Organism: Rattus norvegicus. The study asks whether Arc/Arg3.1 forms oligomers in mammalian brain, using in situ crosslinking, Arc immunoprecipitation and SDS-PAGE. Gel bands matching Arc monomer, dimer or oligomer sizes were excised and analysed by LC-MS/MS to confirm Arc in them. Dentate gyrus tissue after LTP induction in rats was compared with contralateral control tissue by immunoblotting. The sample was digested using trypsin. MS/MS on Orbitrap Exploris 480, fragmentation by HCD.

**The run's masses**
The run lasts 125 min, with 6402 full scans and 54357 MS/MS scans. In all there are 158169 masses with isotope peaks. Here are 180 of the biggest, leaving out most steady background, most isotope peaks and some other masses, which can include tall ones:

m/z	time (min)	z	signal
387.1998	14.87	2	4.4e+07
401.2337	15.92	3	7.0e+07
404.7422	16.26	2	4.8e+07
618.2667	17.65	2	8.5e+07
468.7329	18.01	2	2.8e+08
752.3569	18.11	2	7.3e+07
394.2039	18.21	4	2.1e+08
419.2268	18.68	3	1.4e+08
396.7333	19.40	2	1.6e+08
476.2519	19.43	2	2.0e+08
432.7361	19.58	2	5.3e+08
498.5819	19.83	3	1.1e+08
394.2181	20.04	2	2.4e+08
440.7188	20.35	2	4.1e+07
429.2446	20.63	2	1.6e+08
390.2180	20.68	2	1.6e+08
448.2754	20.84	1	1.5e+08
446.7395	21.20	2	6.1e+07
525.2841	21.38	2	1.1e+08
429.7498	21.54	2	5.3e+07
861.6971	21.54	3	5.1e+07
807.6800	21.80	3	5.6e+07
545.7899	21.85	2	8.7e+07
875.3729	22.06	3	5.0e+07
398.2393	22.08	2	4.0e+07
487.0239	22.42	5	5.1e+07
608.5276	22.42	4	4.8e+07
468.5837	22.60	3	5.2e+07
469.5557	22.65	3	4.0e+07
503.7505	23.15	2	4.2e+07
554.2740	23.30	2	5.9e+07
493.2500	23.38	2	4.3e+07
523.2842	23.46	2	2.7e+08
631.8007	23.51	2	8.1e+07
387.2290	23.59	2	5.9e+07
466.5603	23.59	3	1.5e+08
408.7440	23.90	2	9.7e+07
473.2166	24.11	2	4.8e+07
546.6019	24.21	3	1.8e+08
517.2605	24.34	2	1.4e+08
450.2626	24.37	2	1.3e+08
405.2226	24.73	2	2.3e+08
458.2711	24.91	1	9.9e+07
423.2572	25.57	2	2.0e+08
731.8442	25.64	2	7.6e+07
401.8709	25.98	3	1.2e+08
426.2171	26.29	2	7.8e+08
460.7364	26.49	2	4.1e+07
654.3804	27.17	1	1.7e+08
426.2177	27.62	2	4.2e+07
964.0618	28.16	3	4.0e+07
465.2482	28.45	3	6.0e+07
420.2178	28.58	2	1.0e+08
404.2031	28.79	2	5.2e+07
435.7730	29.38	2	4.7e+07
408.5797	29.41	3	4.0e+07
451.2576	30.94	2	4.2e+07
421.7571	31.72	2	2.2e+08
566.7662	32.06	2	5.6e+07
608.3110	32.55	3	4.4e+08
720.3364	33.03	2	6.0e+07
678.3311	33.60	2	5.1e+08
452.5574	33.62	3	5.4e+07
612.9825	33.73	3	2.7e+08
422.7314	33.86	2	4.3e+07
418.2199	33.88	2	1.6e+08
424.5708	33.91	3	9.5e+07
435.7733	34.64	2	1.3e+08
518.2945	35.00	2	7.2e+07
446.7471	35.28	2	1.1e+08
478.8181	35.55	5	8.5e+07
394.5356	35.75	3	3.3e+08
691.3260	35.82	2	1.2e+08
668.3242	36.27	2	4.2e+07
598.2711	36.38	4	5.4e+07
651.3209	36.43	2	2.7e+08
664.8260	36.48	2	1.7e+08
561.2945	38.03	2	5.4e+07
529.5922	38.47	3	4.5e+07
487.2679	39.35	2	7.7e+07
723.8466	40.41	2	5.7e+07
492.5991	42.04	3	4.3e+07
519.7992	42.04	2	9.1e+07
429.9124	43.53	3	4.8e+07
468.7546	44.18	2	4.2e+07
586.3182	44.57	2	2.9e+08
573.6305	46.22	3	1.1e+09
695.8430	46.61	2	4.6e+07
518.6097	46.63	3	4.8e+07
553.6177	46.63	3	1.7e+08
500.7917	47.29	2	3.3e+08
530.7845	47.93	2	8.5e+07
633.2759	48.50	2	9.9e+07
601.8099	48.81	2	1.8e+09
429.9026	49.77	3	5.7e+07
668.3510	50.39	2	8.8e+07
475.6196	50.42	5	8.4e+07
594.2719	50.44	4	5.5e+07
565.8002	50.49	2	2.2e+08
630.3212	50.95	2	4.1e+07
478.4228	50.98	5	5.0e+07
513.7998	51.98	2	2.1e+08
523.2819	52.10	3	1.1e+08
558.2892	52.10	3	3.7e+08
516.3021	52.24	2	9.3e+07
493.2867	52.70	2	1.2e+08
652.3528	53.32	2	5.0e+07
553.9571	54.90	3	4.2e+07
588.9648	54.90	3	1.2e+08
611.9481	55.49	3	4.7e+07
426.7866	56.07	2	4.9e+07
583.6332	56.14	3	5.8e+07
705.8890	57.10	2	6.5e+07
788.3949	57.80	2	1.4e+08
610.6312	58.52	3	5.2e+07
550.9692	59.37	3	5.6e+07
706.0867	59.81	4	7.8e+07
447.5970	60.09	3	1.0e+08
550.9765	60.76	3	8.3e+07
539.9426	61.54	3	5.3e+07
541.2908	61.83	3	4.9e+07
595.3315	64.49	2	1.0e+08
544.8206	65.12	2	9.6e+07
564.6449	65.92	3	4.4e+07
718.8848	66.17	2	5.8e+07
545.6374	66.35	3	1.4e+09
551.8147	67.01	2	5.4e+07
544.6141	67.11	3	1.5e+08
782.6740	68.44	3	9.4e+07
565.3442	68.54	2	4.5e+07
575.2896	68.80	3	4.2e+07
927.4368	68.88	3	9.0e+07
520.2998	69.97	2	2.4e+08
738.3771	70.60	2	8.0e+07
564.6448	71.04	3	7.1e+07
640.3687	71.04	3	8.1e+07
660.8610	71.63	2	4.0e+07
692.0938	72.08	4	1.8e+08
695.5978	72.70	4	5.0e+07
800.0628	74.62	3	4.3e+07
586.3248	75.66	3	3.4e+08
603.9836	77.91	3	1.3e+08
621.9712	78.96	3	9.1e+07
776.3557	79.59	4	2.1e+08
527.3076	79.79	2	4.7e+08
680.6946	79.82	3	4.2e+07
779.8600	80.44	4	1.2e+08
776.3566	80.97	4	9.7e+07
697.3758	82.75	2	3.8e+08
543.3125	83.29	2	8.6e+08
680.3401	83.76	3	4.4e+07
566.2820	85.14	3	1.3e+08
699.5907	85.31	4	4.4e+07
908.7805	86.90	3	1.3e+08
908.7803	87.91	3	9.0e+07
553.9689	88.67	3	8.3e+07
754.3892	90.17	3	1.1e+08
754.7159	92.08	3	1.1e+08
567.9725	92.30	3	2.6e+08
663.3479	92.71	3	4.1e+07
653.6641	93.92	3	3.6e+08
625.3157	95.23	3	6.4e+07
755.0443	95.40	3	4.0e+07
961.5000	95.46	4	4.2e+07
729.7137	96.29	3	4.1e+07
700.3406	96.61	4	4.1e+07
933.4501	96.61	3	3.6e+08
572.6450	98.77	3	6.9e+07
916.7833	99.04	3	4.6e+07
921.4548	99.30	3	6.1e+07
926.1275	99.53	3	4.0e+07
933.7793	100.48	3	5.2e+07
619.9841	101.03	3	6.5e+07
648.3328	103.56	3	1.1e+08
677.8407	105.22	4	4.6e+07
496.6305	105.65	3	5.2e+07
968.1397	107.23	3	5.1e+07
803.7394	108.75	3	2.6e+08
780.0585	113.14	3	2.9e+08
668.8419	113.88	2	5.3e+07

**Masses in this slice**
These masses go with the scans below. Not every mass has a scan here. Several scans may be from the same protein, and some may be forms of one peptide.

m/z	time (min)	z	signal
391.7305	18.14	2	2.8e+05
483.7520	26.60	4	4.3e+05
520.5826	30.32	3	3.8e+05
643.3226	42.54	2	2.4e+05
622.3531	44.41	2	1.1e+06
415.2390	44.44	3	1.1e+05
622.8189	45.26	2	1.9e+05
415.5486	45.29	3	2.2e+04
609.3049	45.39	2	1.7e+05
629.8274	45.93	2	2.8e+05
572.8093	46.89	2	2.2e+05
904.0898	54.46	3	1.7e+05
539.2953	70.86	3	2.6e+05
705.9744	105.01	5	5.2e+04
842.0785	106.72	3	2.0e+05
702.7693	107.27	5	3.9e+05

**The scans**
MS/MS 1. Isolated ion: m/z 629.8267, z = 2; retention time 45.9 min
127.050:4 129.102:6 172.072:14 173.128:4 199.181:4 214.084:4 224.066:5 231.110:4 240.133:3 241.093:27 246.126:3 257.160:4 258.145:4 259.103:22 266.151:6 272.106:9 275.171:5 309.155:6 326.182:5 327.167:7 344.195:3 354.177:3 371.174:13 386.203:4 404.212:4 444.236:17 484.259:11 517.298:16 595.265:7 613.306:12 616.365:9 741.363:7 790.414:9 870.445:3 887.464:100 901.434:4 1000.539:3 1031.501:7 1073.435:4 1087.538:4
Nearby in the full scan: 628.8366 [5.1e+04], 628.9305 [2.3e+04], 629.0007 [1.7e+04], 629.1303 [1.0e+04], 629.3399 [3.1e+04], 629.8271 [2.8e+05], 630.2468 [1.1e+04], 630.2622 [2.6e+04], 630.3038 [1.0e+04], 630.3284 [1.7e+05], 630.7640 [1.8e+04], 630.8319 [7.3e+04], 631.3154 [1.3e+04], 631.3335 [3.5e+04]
Plausible peptides:
- GNSLPC[Propionamide]VLEQK: probable, 90%
From: Dematin actin binding protein (Dmtn, A0A8I6AT61)
Assignments: 887.464 (y7), 241.093 (b3-H2O), 259.103 (b3), 444.236 (y7^2), 517.298 (y4), 172.072 (b2), 371.174 (internal PC[Propionamide]V), 484.259 (internal LPC[Propionamide]V), 790.414 (y6), 272.106 (internal PC[Propionamide]), 616.365 (y5), 741.363 (internal PC[Propionamide]VLEQ), 129.102 (y1-H2O), 275.171 (y2), 258.145 (y2-NH3), 386.203 (y3-H2O), 404.212 (y3), 257.160 (y2-H2O), 231.110 (a3), 870.445 (y7-NH3), 1000.539 (y8), 354.177 (b4-H2O)

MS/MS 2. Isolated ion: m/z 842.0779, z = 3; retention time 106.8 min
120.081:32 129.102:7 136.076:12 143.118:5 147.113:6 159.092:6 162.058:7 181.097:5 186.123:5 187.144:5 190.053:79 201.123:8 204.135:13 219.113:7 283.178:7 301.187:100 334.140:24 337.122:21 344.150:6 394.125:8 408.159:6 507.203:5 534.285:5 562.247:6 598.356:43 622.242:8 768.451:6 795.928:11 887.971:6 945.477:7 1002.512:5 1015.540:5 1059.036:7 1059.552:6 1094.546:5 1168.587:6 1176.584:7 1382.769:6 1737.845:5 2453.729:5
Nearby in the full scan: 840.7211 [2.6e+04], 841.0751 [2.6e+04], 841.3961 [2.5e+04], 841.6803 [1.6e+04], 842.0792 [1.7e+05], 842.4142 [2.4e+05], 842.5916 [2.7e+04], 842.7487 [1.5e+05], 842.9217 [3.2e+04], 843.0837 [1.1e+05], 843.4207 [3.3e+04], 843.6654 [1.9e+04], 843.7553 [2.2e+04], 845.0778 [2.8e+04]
Plausible peptides:
- [Acetyl]-M[Oxidation]FADLDYDIEEDKLGIPTVPGK: probable, 90%
From: PRKCA-binding protein (Pick1, Q9EP80)
Assignments: 301.187 (y3), 190.053 (b1), 598.356 (y6), 120.081 (Imm-F), 334.140 (internal FAD), 337.122 (b2), 204.135 (y2), 136.076 (Imm-Y), 201.123 (internal TV), 394.125 (internal DYD), 129.102 (y1-H2O), 219.113 (internal FA), 162.058 (a1), 1059.036 (y19^2), 283.178 (y3-H2O), 408.159 (b3), 147.113 (y1), 186.123 (y2-H2O), 1094.546 (y20^2)

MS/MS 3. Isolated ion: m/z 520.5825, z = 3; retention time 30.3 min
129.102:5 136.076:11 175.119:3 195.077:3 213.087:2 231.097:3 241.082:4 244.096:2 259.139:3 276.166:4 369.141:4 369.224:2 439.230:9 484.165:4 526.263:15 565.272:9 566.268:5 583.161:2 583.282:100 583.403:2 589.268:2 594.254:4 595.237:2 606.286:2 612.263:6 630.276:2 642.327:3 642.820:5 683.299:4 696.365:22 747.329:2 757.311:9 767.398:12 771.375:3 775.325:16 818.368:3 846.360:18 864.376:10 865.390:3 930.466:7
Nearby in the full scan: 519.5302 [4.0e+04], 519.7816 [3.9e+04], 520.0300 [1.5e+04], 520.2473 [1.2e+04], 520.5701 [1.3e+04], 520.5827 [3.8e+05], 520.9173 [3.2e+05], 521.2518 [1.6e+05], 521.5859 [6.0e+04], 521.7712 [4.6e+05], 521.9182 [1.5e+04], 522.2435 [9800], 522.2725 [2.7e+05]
Plausible peptides:
- EEQDKYAIGSYTR: secure, 99%
From: Acetyl-CoA acetyltransferase, mitochondrial (Acat1, P17764)
Assignments: 583.282 (y5), 696.365 (y6), 846.360 (b7-H2O), 775.325 (b6-H2O), 526.263 (y4), 767.398 (y7), 136.076 (Imm-Y), 864.376 (b7), 439.230 (y3), 565.272 (y5-H2O), 930.466 (y8), 612.263 (b5-H2O), 642.820 (y11-NH3^2), 484.165 (b4-H2O), 241.082 (b2-H2O), 276.166 (y2), 369.141 (b3-H2O), 259.139 (y2-NH3), 231.097 (a2), 175.119 (y1), 642.327 (y11-H2O^2), 630.276 (b5)

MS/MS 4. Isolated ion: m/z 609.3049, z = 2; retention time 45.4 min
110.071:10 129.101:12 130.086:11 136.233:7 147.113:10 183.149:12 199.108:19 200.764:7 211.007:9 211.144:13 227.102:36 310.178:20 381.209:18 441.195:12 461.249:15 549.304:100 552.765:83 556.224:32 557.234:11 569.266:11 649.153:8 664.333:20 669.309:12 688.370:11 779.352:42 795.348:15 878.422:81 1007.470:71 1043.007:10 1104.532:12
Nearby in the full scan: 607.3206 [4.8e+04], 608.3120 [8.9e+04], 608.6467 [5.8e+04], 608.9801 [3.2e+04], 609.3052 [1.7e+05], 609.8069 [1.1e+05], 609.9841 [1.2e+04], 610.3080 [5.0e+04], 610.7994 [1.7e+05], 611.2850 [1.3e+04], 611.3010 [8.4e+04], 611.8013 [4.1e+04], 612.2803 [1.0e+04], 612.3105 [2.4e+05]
Plausible peptides:
- LPEVDDPAAYK: secure, 99%
From: Receptor-type tyrosine-protein phosphatase N2 (Ptprn2, Q63475)
Assignments: 549.304 (y5), 552.765 (y10^2), 878.422 (y8), 1007.470 (y9), 779.352 (y7), 227.102 (internal PE), 556.224 (internal PEVDD), 310.178 (y2), 664.333 (y6), 199.108 (internal PE-CO), 381.209 (y3), 211.144 (b2), 1104.532 (y10), 669.309 (b6), 183.149 (a2), 129.101 (y1-H2O), 130.086 (y1-NH3), 147.113 (y1)

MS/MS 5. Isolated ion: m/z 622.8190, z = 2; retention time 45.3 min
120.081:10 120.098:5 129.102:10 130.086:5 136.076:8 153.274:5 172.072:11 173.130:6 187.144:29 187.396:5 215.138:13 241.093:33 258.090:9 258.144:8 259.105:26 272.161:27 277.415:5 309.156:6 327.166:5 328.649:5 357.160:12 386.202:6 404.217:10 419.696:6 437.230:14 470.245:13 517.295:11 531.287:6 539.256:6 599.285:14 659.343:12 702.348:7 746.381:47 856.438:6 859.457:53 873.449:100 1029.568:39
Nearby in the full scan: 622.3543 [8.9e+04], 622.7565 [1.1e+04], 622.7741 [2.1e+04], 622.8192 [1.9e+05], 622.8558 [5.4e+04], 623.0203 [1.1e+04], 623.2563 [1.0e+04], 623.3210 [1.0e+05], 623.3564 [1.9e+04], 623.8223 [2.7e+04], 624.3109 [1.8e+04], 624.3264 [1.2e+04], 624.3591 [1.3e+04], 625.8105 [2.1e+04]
Relative to scan 1, this peptide measures about 14.02 Da lighter. Recurring here: that scan's b2, b3, y3 and y4. Shifted by that mass, divided by the ion's charge: that scan's y7 to 873.449, y7^2 to 437.230.
Plausible peptides:
- GNSLPC[Carbamidomethyl]VLEQK: secure, 99%
From: Dematin actin binding protein (Dmtn, A0A8I6AT61)
Assignments: 873.449 (y7), 241.093 (b3-H2O), 259.105 (b3), 437.230 (y7^2), 599.285 (internal PC[Carbamidomethyl]VLE), 470.245 (internal LPC[Carbamidomethyl]V), 357.160 (internal PC[Carbamidomethyl]V), 172.072 (b2), 517.295 (y4), 404.217 (y3), 129.102 (y1-H2O), 258.144 (y2-NH3), 856.438 (y7-NH3), 386.202 (y3-H2O), 130.086 (y1-NH3)
Probable co-eluting peptide: TLGIISQASTPR [z=2] - 215.138 (b2), 272.161 (b3), 531.287 (y5), 746.381 (y7), 1029.568 (y10)

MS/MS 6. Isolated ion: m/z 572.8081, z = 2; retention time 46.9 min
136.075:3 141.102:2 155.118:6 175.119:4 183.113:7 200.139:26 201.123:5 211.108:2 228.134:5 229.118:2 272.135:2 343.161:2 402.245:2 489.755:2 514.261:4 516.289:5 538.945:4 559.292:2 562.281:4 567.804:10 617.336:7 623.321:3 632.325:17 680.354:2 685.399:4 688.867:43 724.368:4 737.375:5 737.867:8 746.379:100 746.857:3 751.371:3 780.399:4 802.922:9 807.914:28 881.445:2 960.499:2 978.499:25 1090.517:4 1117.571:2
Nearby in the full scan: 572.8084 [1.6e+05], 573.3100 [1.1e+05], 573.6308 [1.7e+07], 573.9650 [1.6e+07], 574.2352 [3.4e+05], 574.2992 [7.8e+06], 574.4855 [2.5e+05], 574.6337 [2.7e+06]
Plausible peptides: unknown
Part of the spectrum fits: NLDIERPTYTNLNR [z=3] - 175.119 (y1), 228.134 (b2), 343.161 (b3), 402.245 (y3), 516.289 (y4), 617.336 (y5), 780.399 (y6), 881.445 (y7), 978.499 (y8)

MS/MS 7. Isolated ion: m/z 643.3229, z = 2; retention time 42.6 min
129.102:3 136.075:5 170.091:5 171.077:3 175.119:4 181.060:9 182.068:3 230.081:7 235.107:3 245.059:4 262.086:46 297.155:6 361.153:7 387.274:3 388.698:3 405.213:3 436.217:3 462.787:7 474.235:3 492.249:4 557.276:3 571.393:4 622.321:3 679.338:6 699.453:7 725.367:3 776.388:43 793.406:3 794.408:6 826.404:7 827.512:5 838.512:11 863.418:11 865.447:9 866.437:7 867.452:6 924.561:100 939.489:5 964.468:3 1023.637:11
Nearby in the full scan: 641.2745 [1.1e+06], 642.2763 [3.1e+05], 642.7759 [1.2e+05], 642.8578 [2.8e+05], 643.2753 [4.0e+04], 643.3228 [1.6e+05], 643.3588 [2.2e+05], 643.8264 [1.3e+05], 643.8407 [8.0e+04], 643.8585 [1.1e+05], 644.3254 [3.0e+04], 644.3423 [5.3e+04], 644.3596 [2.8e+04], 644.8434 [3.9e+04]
Plausible peptides:
- [Gln->pyro-Glu]-QPLTSPGSVSSSR: secure, 99%
From: Dematin actin binding protein (Dmtn, A0A8I6AT61)
Assignments: 776.388 (y8), 863.418 (y9), 679.338 (y7), 492.249 (b5-H2O), 175.119 (y1), 622.321 (y6), 964.468 (y10), 436.217 (y4), 388.698 (y8^2), 405.213 (b4-H2O)
Probable co-eluting peptide: NM[Oxidation]VPQQALVIR [z=2] - 262.086 (b2), 361.153 (b3), 387.274 (y3), 571.393 (y5), 699.453 (y6), 827.512 (y7), 924.561 (y8), 1023.637 (y9)

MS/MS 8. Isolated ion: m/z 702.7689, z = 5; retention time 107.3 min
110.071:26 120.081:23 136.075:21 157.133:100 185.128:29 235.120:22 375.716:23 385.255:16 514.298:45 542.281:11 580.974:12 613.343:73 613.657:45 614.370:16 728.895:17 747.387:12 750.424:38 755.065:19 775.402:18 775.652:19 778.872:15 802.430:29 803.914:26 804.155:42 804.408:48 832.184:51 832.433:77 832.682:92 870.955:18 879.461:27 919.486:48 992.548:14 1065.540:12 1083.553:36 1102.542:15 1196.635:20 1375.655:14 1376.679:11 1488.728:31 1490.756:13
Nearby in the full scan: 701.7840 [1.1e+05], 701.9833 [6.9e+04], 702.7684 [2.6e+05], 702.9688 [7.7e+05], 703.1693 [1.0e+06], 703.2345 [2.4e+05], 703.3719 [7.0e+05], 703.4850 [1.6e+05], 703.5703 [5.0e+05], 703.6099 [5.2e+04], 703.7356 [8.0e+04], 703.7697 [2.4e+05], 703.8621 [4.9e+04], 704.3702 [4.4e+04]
Plausible peptides:
- AILDIERPDLMIYEPHFTYSLLEHVELPR: probable, 90%
From: Dematin actin binding protein (Dmtn, A0A8I6AT61)
Assignments: 157.133 (a2), 919.486 (y15^2), 514.298 (y4), 750.424 (y6), 185.128 (b2), 802.430 (y13^2), 879.461 (y7), 110.071 (Imm-H), 120.081 (Imm-F), 375.716 (y6^2), 235.120 (internal PH), 136.075 (Imm-Y), 870.955 (y14^2), 728.895 (y12^2), 385.255 (y3), 992.548 (y8), 580.974 (y14^3), 1065.540 (y17^2)

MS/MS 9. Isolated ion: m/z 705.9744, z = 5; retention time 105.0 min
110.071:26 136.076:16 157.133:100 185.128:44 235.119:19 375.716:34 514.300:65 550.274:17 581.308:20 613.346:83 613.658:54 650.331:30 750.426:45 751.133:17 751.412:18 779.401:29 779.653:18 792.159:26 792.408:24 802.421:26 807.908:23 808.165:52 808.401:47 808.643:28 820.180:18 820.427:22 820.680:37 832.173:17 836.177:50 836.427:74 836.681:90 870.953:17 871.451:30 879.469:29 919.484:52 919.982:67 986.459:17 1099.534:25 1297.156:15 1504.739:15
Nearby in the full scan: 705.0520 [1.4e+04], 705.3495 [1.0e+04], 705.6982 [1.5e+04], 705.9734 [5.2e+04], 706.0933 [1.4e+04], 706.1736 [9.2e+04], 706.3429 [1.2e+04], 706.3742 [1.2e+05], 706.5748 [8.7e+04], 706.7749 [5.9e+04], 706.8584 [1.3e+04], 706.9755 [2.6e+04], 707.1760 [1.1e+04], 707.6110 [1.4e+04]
Relative to scan 8, this peptide measures about 16.03 Da heavier. Shared peaks include scan 8's b2, y4, y6, y6^2, y7, y13^2, y14^2 and y15^2.
Plausible peptides:
- AILDIERPDLM[Oxidation]IYEPHFTYSLLEHVELPR: probable, 90%
From: Dematin actin binding protein (Dmtn, A0A8I6AT61)
Assignments: 157.133 (a2), 836.427 (b14-NH3^2), 919.982 (y15^2 M+1), 514.300 (y4), 919.484 (y15^2), 750.426 (y6), 185.128 (b2), 375.716 (y6^2), 871.451 (y14^2 M+1), 879.469 (y7), 802.421 (y13^2), 110.071 (Imm-H), 870.953 (y14^2), 136.076 (Imm-Y)

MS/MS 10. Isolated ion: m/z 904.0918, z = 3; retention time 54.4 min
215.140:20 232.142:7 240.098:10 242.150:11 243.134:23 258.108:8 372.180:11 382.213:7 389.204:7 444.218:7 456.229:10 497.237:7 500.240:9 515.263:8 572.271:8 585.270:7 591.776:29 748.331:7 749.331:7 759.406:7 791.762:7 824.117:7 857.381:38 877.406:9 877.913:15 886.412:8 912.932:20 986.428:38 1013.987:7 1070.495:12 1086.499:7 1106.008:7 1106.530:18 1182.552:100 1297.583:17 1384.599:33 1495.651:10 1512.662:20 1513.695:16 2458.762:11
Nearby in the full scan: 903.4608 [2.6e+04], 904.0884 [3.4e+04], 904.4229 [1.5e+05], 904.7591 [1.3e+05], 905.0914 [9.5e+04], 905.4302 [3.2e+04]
Plausible peptides:
- LEEQADSIAGAIQSDPVEGSQESHGR: secure, 99%
From: Receptor-type tyrosine-protein phosphatase N2 (Ptprn2, Q63475)
Assignments: 1182.552 (y11), 986.428 (y9), 857.381 (y8), 1384.599 (y13), 591.776 (y11^2), 243.134 (b2), 215.140 (a2), 1512.662 (y14), 912.932 (y18^2), 1297.583 (y12), 877.913 (y17^2 M+1), 1070.495 (y21^2), 242.150 (internal IQ), 372.180 (b3), 240.098 (internal EQ-H2O), 456.229 (y4), 1495.651 (y14-NH3), 877.406 (y17^2), 500.240 (b4), 886.412 (b8), 258.108 (internal EQ), 1106.008 (y22^2), 232.142 (y2), 585.270 (y5), 748.331 (y14-NH3^2)

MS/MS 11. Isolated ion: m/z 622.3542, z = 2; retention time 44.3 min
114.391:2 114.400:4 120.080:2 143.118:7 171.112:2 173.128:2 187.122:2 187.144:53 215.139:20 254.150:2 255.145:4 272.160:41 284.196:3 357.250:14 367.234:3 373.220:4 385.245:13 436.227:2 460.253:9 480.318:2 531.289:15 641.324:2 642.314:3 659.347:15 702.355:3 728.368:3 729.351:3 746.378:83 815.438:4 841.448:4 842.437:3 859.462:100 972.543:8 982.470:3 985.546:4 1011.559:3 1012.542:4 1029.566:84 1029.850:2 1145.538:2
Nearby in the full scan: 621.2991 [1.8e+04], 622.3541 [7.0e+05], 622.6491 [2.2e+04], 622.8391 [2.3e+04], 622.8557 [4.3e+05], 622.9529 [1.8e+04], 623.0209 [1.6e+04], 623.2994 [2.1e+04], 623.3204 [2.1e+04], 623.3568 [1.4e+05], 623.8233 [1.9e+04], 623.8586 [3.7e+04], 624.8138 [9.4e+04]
Plausible peptides:
- TLGIISQASTPR: secure, 99%
From: Dematin actin binding protein (Dmtn, A0A8I6AT61)
Assignments: 859.462 (y8), 1029.566 (y10), 746.378 (y7), 187.144 (a2), 272.160 (b3), 215.139 (b2), 659.347 (y6), 531.289 (y5), 357.250 (a4), 385.245 (b4), 460.253 (y4), 972.543 (b10), 143.118 (internal LG-CO), 255.145 (y2-NH3), 841.448 (y8-H2O), 1012.542 (y10-NH3), 373.220 (y3), 284.196 (internal LGI), 842.437 (y8-NH3), 367.234 (b4-H2O), 729.351 (y7-NH3), 728.368 (y7-H2O), 642.314 (y6-NH3), 1011.559 (y10-H2O), 254.150 (b3-H2O), 480.318 (b5-H2O), 171.112 (internal LG)

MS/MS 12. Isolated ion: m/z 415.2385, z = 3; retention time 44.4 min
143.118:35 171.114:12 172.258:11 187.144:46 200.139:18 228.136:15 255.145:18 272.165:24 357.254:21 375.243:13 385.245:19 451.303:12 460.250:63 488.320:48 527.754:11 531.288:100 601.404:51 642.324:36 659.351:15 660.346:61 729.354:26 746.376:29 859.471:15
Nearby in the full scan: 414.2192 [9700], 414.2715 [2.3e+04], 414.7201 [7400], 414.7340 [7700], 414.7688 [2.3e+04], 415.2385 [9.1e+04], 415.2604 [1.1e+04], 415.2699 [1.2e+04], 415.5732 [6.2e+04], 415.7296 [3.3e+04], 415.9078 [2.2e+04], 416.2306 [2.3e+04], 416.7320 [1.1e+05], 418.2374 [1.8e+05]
The same neutral mass as scan 11, in a different charge state and at about the same time. The peaks in common include scan 11's b3, b4, y4, y5, y6, y7 and y8.
Plausible peptides:
- TLGIISQASTPR: secure, 99%
From: Dematin actin binding protein (Dmtn, A0A8I6AT61)
Assignments: 531.288 (y5), 460.250 (y4), 187.144 (a2), 642.324 (y6-NH3), 143.118 (internal LG-CO), 746.376 (y7), 729.354 (y7-NH3), 272.165 (b3), 385.245 (b4), 255.145 (y2-NH3), 859.471 (y8), 659.351 (y6), 171.114 (internal LG)

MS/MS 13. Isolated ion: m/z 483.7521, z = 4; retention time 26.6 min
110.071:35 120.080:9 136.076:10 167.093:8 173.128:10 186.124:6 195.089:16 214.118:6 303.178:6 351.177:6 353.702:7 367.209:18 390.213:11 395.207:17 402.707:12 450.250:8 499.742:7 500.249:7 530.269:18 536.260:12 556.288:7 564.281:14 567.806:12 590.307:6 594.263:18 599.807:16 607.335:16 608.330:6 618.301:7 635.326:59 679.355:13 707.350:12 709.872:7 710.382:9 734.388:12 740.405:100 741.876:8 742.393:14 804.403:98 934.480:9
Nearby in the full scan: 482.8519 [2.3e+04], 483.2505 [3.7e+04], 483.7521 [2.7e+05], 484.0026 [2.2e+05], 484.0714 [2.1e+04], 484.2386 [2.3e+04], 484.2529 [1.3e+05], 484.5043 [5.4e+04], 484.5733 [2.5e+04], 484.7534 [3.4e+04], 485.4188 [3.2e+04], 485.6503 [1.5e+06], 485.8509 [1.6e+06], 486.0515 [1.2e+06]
Plausible peptides:
- VNVHGGAVSLGHPIGM[Oxidation]SGAR: secure, 99%
From: Acetyl-CoA acetyltransferase, mitochondrial (Acat1, P17764)
Assignments: 740.405 (y8-CH4SO), 804.403 (y8), 635.326 (b7), 110.071 (Imm-H), 530.269 (y6-CH4SO), 594.263 (y6), 395.207 (internal SLGH), 195.089 (internal HG), 599.807 (y12^2), 607.335 (a7), 564.281 (b6), 567.806 (y12-CH4SO^2), 402.707 (y8^2), 734.388 (b8), 707.350 (y7), 390.213 (y4), 934.480 (y10-CH4SO), 167.093 (internal HG-CO), 450.250 (b4), 741.876 (y16^2), 618.301 (b7-NH3), 556.288 (y11^2), 499.742 (y10^2), 303.178 (y3), 214.118 (b2), 186.124 (a2), 351.177 (internal NVH)

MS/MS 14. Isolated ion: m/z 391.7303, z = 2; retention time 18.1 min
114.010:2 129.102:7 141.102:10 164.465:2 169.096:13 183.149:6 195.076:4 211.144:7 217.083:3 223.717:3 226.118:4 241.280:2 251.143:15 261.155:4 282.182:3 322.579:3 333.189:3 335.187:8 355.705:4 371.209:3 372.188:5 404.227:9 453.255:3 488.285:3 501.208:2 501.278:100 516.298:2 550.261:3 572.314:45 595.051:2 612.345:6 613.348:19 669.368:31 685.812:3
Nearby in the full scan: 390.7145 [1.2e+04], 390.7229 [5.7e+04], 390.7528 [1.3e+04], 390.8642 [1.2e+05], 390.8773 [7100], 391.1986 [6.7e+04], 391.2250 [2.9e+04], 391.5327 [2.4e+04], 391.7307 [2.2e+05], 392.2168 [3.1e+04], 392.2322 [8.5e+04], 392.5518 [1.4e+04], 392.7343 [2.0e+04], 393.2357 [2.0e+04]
Plausible peptides:
- LPAPASAR: secure, 99%
From: Receptor-type tyrosine-protein phosphatase N2 (Ptprn2, Q63475)
Assignments: 501.278 (y5), 572.314 (y6), 669.368 (y7), 251.143 (y5^2), 169.096 (internal PA), 141.102 (internal PA-CO), 404.227 (y4), 335.187 (y7^2), 211.144 (b2), 183.149 (a2), 282.182 (b3), 333.189 (y3)

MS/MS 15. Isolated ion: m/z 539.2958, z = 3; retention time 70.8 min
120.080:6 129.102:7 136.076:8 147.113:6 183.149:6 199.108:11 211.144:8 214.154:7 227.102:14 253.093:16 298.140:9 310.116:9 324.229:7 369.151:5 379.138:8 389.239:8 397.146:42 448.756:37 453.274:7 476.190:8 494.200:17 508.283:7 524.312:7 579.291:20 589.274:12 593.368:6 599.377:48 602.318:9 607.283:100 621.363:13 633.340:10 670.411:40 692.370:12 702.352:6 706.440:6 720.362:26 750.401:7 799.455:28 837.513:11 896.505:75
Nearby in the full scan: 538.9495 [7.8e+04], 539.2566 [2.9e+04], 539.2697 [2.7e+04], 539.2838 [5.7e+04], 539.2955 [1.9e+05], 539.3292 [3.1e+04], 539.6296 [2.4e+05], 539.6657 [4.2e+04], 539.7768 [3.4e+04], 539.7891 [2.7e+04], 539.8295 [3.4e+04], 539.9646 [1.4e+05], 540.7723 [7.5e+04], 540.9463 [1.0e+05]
Plausible peptides:
- DHGSPLLPEAPLLEK: secure, 99%
From: Receptor-type tyrosine-protein phosphatase N2 (Ptprn2, Q63475)
Assignments: 607.283 (b6), 896.505 (y8), 599.377 (y5), 397.146 (b4), 670.411 (y6), 448.756 (y8^2), 799.455 (y7), 720.362 (b7), 579.291 (a6), 494.200 (b5), 253.093 (b2), 227.102 (internal PE), 621.363 (internal PLLPEA), 589.274 (b6-H2O), 692.370 (a7), 199.108 (internal PE-CO), 310.116 (b3), 298.140 (internal PEA), 476.190 (b5-H2O), 379.138 (b4-H2O), 211.144 (internal PL), 389.239 (y3), 129.102 (y1-H2O), 324.229 (internal PLL), 183.149 (internal PL-CO), 702.352 (b7-H2O), 147.113 (y1), 369.151 (a4)

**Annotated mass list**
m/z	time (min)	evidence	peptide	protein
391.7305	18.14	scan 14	LPAPASAR	Ptprn2
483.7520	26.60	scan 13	VNVHGGAVSLGHPIGM[Oxidation]SGAR	Acat1
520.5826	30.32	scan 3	EEQDKYAIGSYTR	Acat1
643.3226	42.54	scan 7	[Gln->pyro-Glu]-QPLTSPGSVSSSR	Dmtn
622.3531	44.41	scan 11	TLGIISQASTPR	Dmtn
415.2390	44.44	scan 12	TLGIISQASTPR	Dmtn
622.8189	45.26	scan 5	GNSLPC[Carbamidomethyl]VLEQK	Dmtn
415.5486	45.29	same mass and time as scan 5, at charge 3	GNSLPC[Carbamidomethyl]VLEQK	Dmtn
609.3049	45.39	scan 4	LPEVDDPAAYK	Ptprn2
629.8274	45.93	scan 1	GNSLPC[Propionamide]VLEQK	Dmtn
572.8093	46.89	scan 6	not assigned	-
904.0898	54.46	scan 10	LEEQADSIAGAIQSDPVEGSQESHGR	Ptprn2
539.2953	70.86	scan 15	DHGSPLLPEAPLLEK	Ptprn2
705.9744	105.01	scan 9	AILDIERPDLM[Oxidation]IYEPHFTYSLLEHVELPR	Dmtn
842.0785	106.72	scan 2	[Acetyl]-M[Oxidation]FADLDYDIEEDKLGIPTVPGK	Pick1
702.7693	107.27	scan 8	AILDIERPDLMIYEPHFTYSLLEHVELPR	Dmtn

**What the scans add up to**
- Scans 1, 5, 7, 8, 9, 11 and 12: 4 peptides of Dematin actin binding protein (Dmtn, A0A8I6AT61). These scans cover residues 7-19, 52-80, 105-116 and 331-341 of its 405 residues.
- Scans 3 and 13: 2 peptides of Acetyl-CoA acetyltransferase, mitochondrial (Acat1, P17764). These scans cover residues 206-218 and 371-390 of its 424 residues.
- Scans 4, 10, 14 and 15: 4 peptides of Receptor-type tyrosine-protein phosphatase N2 (Ptprn2, Q63475). These scans cover residues 21-28, 321-346, 368-378 and 393-407 of its 1004 residues.